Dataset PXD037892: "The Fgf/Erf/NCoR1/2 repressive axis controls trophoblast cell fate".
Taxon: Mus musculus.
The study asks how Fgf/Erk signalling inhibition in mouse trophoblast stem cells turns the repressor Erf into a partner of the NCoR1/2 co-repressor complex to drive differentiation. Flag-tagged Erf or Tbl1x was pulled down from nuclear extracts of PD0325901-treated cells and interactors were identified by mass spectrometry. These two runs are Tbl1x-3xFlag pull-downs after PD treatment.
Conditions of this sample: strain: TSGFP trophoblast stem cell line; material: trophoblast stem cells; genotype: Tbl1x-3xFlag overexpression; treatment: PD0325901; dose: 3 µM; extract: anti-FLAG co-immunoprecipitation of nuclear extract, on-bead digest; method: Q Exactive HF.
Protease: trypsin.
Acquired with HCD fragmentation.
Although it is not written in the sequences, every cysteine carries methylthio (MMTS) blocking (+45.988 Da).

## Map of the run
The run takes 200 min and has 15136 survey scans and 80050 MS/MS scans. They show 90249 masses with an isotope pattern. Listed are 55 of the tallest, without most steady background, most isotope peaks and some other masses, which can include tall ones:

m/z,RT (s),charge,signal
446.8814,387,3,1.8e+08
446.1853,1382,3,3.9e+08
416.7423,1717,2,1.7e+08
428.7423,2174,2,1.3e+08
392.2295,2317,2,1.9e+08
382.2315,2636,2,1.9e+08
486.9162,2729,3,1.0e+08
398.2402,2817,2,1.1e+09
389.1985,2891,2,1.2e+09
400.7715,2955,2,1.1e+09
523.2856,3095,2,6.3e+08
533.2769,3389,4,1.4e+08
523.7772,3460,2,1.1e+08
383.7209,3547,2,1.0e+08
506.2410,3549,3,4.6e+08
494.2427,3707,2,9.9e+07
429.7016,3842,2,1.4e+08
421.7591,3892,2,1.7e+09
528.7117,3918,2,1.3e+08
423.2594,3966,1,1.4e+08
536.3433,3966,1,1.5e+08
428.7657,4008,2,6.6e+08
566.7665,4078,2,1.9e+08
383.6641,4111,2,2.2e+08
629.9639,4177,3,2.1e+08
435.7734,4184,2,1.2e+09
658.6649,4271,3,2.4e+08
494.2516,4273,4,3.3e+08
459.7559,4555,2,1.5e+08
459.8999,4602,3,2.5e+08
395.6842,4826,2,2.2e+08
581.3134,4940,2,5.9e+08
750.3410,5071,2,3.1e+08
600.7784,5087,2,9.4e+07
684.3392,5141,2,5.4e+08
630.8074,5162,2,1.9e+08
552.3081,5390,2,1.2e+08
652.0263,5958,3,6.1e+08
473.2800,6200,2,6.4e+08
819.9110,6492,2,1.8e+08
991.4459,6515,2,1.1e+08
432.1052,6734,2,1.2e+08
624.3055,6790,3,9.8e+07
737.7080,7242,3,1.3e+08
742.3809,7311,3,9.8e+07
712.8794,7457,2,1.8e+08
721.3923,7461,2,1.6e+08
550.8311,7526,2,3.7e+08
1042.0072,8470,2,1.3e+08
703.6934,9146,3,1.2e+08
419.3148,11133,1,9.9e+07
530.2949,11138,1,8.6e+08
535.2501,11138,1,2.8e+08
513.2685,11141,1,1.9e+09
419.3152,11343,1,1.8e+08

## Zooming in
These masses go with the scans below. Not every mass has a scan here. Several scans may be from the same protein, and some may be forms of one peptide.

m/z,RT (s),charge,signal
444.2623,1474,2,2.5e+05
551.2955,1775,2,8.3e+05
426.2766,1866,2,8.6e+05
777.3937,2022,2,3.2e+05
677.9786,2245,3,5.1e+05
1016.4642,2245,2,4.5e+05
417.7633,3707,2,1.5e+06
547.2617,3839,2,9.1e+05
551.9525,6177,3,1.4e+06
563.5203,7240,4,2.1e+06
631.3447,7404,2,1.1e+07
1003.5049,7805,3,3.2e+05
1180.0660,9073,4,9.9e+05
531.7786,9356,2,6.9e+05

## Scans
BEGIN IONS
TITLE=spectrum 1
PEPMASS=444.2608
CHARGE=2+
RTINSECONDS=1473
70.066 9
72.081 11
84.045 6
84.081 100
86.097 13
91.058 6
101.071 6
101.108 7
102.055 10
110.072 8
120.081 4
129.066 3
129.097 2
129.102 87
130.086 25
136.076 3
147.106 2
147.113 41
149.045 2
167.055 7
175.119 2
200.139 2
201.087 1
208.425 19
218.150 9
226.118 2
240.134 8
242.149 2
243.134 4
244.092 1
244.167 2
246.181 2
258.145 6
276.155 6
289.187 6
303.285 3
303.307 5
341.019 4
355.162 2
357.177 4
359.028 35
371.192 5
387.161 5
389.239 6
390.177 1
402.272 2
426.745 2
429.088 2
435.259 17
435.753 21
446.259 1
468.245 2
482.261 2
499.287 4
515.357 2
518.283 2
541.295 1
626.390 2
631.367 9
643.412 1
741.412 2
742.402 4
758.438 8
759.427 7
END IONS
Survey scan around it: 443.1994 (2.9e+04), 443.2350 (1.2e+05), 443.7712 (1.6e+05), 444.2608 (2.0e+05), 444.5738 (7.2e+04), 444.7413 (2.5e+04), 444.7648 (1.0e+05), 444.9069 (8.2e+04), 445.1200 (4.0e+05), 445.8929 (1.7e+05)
Suggested sequence: KQLELEK (90%)
Assigned peaks: y1 (147.113), y2 (276.155), y3 (389.239), y4 (518.283), y5 (631.367), y6 (759.427), b4 (499.287), b6 (741.412), y1-H2O (129.102), y1-NH3 (130.086), y2-H2O (258.145), y6-NH3 (742.402), b2-NH3 (240.134), b4-NH3 (482.261), a1 (101.108), precursor-H2O(2+) (435.259), precursor-NH3(2+) (435.753), internal QLE (371.192), immonium E-H2O (84.045), immonium K-NH3 (84.081), immonium L/I (86.097), immonium Q (101.071), immonium E (102.055)

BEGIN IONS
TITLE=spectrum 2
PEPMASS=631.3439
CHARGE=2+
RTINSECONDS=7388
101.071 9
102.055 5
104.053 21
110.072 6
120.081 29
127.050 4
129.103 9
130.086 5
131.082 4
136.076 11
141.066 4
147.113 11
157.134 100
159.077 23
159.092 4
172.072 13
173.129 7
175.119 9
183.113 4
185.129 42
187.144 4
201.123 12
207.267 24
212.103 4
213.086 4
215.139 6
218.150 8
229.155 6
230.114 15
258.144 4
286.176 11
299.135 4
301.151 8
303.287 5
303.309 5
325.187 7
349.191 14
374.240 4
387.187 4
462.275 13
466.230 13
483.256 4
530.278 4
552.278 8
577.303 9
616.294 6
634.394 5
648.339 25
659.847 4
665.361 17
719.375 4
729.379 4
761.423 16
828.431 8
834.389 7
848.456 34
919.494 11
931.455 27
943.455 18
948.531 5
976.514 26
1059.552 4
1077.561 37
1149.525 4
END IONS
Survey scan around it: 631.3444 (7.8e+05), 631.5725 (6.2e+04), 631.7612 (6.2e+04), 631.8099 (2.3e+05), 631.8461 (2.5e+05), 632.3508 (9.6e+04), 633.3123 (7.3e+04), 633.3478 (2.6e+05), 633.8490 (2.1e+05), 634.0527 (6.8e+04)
Suggested sequence: AITGASLADIMAK (99%)
Assigned peaks: y1 (147.113), y2 (218.150), y3 (349.191), y4 (462.275), y5 (577.303), y6 (648.339), y7 (761.423), y8 (848.456), y9 (919.494), y10 (976.514), y11 (1077.561), b2 (185.129), b3 (286.176), y1-H2O (129.103), y1-NH3 (130.086), y2-NH3 (201.123), y11-H2O (1059.552), y11-H2O(2+) (530.278), b4-H2O (325.187), b6-H2O (483.256), a2 (157.134), internal TG-CO (131.082), internal TG-H2O (141.066), internal TG (159.077), internal IT-CO (187.144), internal TGA-H2O (212.103), internal IT (215.139), internal TGA (230.114), internal SLAD (387.187), immonium M (104.053)

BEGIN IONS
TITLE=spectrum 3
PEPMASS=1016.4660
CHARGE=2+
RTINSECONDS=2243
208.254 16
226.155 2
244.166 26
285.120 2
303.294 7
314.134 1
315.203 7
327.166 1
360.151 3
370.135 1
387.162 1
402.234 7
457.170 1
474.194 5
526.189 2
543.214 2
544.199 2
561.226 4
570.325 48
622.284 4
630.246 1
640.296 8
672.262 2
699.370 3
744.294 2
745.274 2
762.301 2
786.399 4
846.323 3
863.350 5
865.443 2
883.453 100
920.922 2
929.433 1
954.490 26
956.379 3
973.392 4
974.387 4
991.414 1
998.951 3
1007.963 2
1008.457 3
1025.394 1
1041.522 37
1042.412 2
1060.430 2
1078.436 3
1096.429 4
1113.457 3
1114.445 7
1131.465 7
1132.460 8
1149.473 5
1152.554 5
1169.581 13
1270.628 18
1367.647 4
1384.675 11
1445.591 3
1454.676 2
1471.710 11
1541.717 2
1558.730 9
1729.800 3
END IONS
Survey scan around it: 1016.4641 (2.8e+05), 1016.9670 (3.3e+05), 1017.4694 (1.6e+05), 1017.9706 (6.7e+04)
Suggested sequence: SSQGNSSNTQSAPSEPASAPK (99%)
Assigned peaks: y2 (244.166), y3 (315.203), y4 (402.234), y6 (570.325), y7 (699.370), y8 (786.399), y9 (883.453), y10 (954.490), y11 (1041.522), y12 (1169.581), y13 (1270.628), y14 (1384.675), y15 (1471.710), y16 (1558.730), y18 (1729.800), y19(2+) (929.433), b4 (360.151), b5 (474.194), b6 (561.226), b8 (762.301), b9 (863.350), b10 (991.414), b11 (1078.436), b12 (1149.473), y2-H2O (226.155), y9-H2O (865.443), y12-NH3 (1152.554), y14-NH3 (1367.647), y15-NH3 (1454.676), y16-NH3 (1541.717), y19-NH3(2+) (920.922), b3-H2O (285.120), b5-NH3 (457.170), b6-H2O (543.214), b6-NH3 (544.199), b7-H2O (630.246), b8-H2O (744.294), b8-NH3 (745.274), b9-NH3 (846.323), b10-H2O (973.392), b10-NH3 (974.387), b11-H2O (1060.430), b12-H2O (1131.465), b12-NH3 (1132.460), b15-NH3 (1445.591), internal PSE (314.134), internal PASA (327.166), internal SQGN (387.162)

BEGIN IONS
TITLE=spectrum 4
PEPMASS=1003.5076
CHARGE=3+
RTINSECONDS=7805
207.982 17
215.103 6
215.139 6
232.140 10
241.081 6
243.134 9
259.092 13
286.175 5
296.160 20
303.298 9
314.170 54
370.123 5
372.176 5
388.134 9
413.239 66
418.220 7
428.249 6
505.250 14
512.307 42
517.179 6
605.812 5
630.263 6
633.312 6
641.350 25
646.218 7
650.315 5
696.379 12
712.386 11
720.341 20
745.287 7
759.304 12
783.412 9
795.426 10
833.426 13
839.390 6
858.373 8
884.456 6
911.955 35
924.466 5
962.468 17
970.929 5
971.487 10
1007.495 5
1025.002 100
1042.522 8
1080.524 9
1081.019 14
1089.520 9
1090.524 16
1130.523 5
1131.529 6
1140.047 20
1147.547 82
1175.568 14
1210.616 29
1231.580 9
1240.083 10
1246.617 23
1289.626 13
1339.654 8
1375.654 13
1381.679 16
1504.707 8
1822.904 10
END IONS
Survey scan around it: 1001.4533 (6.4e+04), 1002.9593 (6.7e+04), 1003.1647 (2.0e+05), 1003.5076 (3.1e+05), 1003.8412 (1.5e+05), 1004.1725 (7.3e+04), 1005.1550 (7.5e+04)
Suggested sequence: unknown

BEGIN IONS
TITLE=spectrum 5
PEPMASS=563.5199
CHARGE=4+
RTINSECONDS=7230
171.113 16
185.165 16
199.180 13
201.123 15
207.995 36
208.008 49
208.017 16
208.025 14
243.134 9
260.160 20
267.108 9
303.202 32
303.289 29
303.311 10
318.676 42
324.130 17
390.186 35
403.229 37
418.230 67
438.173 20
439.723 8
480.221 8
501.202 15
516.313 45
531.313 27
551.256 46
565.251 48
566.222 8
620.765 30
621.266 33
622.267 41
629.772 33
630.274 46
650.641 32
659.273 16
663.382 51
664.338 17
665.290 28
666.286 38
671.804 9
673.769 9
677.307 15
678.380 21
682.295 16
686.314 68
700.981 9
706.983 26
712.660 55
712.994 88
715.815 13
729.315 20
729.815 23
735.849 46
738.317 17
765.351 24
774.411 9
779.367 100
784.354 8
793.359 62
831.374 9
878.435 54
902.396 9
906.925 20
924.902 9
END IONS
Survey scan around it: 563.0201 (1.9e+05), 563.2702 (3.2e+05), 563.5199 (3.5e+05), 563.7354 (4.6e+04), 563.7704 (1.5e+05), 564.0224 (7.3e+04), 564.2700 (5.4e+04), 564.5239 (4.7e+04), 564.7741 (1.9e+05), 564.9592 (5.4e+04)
Suggested sequence: unidentified

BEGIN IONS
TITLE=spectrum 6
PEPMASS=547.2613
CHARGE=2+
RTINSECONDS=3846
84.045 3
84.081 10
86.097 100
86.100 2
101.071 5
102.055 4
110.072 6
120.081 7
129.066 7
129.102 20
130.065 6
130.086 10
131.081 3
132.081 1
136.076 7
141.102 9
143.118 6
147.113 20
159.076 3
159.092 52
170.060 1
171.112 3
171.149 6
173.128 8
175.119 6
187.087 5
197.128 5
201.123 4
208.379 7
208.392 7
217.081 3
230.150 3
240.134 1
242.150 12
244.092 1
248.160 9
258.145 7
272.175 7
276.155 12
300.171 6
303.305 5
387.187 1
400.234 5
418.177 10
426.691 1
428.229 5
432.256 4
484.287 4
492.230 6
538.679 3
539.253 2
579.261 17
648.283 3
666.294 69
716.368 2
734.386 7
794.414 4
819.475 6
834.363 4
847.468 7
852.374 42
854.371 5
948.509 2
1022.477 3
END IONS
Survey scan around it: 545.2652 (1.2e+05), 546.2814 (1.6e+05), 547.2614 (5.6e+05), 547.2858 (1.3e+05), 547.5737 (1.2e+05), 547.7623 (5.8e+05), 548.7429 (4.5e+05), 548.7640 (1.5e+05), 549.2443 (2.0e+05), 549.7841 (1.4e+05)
Suggested sequence: AGLWSSSEEK (99%)
Assigned peaks: y1 (147.113), y2 (276.155), y4 (492.230), y5 (579.261), y6 (666.294), y7 (852.374), y7(2+) (426.691), y9 (1022.477), b2 (129.066), b3 (242.150), b4 (428.229), y1-H2O (129.102), y1-NH3 (130.086), y2-H2O (258.145), y3-H2O (387.187), y6-H2O (648.283), y7-H2O (834.363), y7-NH3(2+) (418.177), a2 (101.071), a4 (400.234), internal GL-CO (143.118), internal GL (171.112), internal SE (217.081), internal LW-CO (272.175), internal LW (300.171), immonium E-H2O (84.045), immonium K-NH3 (84.081), immonium L/I (86.097), immonium E (102.055), immonium W (159.092)

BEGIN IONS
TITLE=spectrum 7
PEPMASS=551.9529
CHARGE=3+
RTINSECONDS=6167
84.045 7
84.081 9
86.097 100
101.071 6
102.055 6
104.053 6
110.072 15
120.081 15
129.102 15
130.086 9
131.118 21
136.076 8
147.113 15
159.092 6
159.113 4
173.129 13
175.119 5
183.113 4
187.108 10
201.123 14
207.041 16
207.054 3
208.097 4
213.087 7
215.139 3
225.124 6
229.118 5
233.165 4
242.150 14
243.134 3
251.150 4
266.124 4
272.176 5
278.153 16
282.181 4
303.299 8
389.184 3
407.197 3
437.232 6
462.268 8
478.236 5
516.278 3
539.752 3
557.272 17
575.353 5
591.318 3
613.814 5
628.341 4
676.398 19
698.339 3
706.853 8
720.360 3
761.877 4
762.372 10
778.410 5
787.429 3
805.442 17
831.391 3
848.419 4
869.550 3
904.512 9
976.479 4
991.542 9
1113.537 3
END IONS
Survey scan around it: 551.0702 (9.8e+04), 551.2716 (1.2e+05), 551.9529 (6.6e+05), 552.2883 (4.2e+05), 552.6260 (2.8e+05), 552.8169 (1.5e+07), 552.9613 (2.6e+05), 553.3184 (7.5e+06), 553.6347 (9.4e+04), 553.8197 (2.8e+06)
Suggested sequence: LQWLHQQELAEMK (99%)
Assigned peaks: y1 (147.113), y2 (278.153), y3 (407.197), y4 (478.236), y5 (591.318), y6 (720.360), y7 (848.419), y8 (976.479), y9 (1113.537), y9(2+) (557.272), y10(2+) (613.814), y11(2+) (706.853), b2 (242.150), y1-H2O (129.102), y1-NH3 (130.086), y3-H2O (389.184), y7-NH3 (831.391), y11-NH3(2+) (698.339), y12-H2O(2+) (761.877), y12-NH3(2+) (762.372), b2-NH3 (225.124), internal EL-CO (215.139), internal EL (243.134), internal LH (251.150), internal HQ (266.124), internal WLH (437.232), immonium E-H2O (84.045), immonium K-NH3 (84.081), immonium L/I (86.097), immonium Q (101.071), immonium E (102.055), immonium M (104.053), immonium H (110.072), immonium W (159.092)
Likely interfering peptide: ISVETISSLR (2+), giving y1 (175.119), b2 (201.123), y4 (462.268), y5 (575.353), y6 (676.398), y7 (805.442), y8 (904.512), y9 (991.542)

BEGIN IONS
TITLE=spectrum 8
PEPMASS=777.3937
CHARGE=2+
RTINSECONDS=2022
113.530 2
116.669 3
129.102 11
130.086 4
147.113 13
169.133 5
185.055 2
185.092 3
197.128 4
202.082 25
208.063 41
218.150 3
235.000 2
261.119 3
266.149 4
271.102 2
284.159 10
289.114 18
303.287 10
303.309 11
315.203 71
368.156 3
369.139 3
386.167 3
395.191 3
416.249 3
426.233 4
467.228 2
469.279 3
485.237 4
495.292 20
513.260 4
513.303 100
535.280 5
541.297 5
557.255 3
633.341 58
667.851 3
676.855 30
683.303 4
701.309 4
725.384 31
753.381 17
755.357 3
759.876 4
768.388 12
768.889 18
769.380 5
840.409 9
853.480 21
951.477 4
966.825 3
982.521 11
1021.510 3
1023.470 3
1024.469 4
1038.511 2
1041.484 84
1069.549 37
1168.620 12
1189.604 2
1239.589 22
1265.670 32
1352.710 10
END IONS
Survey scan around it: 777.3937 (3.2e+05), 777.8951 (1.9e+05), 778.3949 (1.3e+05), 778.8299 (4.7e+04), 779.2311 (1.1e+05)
Suggested sequence: SNSPVSEKPDPTPAK (99%)
Assigned peaks: y1 (147.113), y2 (218.150), y3 (315.203), y4 (416.249), y5 (513.303), y7 (725.384), y8 (853.480), y9 (982.521), y10 (1069.549), y10(2+) (535.280), y11 (1168.620), y12 (1265.670), y12(2+) (633.341), y13 (1352.710), y13(2+) (676.855), b2 (202.082), b3 (289.114), b4 (386.167), b5 (485.237), b7 (701.309), b10 (1041.484), b12 (1239.589), y1-H2O (129.102), y1-NH3 (130.086), y5-H2O (495.292), y13-H2O(2+) (667.851), b2-NH3 (185.055), b3-H2O (271.102), b4-H2O (368.156), b4-NH3 (369.139), b5-H2O (467.228), b7-H2O (683.303), b10-H2O (1023.470), a3 (261.119), precursor-H2O(2+) (768.388), internal PV-CO (169.133), internal SP (185.092), internal PV (197.128), internal SPV-H2O (266.149), internal SPV (284.159), internal PVSEK (541.297), precursor-H2O(2+) iso1 (768.889)

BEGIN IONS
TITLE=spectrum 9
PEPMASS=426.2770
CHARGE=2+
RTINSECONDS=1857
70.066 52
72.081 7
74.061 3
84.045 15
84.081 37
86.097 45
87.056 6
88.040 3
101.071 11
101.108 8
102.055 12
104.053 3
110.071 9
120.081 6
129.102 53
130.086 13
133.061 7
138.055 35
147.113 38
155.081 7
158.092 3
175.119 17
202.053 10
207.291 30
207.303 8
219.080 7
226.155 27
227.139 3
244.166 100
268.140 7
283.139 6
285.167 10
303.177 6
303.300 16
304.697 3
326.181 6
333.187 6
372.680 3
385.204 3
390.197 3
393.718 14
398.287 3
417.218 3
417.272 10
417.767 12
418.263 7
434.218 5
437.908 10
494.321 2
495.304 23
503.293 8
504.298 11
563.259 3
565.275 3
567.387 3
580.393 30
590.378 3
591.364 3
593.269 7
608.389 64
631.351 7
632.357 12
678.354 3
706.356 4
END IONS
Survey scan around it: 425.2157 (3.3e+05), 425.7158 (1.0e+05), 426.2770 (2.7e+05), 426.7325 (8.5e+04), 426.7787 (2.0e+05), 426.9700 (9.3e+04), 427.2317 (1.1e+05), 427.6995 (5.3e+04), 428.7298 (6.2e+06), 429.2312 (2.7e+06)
Suggested sequence: QRPLLPK (90%)
Assigned peaks: y1 (147.113), y2 (244.166), y5 (567.387), b2 (285.167), b4 (495.304), b5 (608.389), b5(2+) (304.697), y1-H2O (129.102), y1-NH3 (130.086), y2-H2O (226.155), y2-NH3 (227.139), b2-NH3 (268.140), b5-H2O (590.378), b5-NH3 (591.364), a1 (101.071), a5 (580.393), precursor-H2O(2+) (417.272), precursor-NH3(2+) (417.767), immonium P (70.066), immonium Q-NH3 (84.045), immonium K-NH3 (84.081), immonium L/I (86.097), immonium K (101.108)

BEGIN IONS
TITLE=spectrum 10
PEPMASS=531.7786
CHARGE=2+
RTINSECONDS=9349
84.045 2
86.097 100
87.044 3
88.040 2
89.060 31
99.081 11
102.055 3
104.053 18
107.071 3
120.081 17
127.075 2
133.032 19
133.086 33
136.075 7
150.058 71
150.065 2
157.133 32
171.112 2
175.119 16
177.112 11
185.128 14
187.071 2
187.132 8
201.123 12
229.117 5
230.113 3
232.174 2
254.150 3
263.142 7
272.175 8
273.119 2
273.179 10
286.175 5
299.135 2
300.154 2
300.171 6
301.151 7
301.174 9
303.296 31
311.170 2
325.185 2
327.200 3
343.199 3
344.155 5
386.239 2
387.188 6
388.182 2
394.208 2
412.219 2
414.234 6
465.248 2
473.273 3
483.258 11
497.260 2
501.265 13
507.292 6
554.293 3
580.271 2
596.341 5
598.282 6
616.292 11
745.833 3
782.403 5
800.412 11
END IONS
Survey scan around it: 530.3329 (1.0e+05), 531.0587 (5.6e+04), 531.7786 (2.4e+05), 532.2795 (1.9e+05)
Relative to scan 2, this peptide measures about 199.13 Da lighter. The peaks in common include that scan's b2 and b3. Shifted by that mass: that scan's y3 to 150.058 (y1 here), y4 to 263.142 (y2 here).
Suggested sequence: AITGASLADIM (99%)
Assigned peaks: y1 (150.058), y2 (263.142), b2 (185.128), b3 (286.175), b4 (343.199), b5 (414.234), b6 (501.265), b9 (800.412), b4-H2O (325.185), b6-H2O (483.258), b7-H2O (596.341), b9-H2O (782.403), a2 (157.133), a5 (386.239), a6 (473.273), internal AD (187.071), internal SL (201.123), internal DI (229.117), internal TGA (230.113), internal LAD (300.154), internal SLAD (387.188), immonium L/I (86.097), immonium D (88.040), immonium M (104.053)

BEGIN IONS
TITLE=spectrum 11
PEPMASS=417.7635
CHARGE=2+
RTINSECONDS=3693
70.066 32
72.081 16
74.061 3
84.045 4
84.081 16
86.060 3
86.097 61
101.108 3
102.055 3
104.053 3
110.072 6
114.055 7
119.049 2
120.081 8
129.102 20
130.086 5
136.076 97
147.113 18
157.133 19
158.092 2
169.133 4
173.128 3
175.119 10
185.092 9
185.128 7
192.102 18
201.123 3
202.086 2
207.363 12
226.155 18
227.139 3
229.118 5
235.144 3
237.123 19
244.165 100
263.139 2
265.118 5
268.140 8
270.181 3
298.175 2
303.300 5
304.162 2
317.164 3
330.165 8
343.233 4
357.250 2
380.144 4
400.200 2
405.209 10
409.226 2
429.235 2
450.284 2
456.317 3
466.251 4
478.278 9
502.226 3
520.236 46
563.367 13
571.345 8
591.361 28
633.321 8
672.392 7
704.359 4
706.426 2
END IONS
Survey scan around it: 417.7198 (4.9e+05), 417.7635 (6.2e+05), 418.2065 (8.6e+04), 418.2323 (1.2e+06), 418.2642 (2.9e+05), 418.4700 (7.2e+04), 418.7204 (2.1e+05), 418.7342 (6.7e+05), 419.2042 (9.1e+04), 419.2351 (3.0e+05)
Compared with scan 9, this peptide measures about 17.03 Da lighter. Shared peaks include that scan's y1 and y2. Shifted by that mass: that scan's b2 to 268.140, b4 to 478.278, b5 to 591.361.
Suggested sequence: (pyro)-QRPLLPK (98%)
Assigned peaks: y1 (147.113), y2 (244.165), y3 (357.250), b2 (268.140), b4 (478.278), b5 (591.361), y1-H2O (129.102), y1-NH3 (130.086), y2-H2O (226.155), y2-NH3 (227.139), a1 (84.045), a4 (450.284), a5 (563.367), immonium P (70.066), immonium K-NH3 (84.081), immonium L/I (86.097), immonium K (101.108)
Likely interfering peptide: YTDLVPK (2+), giving b2 (265.118), y3 (343.233), b3 (380.144), y4 (456.317), y5 (571.345), y6 (672.392)

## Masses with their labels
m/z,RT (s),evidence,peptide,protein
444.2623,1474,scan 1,KQLELEK,Zmynd8 (or a close relative)
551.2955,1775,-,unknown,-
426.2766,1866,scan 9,QRPLLPK,Zmynd8
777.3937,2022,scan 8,SNSPVSEKPDPTPAK,Zmynd8
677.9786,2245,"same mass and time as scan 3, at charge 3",SSQGNSSNTQSAPSEPASAPK,Zmynd8
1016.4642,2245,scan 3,SSQGNSSNTQSAPSEPASAPK,Zmynd8
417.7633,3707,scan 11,(pyro)-QRPLLPK,Zmynd8
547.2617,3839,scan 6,AGLWSSSEEK,Zmynd8
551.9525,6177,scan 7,LQWLHQQELAEMK,Zmynd8
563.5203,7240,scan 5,unknown,-
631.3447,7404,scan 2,AITGASLADIMAK,Rpl24
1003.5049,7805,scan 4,unknown,-
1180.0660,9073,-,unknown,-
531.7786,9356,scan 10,AITGASLADIM,Rpl24

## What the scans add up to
- Scans 1, 3, 6, 7, 8, 9 and 11: 6 peptides of Zinc finger, MYND-type containing 8 (Zmynd8, A2A482). These scans cover residues 627-641, 783-789, 957-969, 996-1002, 1072-1092 and 1165-1174 of its 1206 residues. 1 of the peptides could also come from a close relative.
- Scans 2 and 10: 2 peptides of Large ribosomal subunit protein eL24 (Rpl24, Q8BP67). These scans cover residues 81-93 of its 157 residues.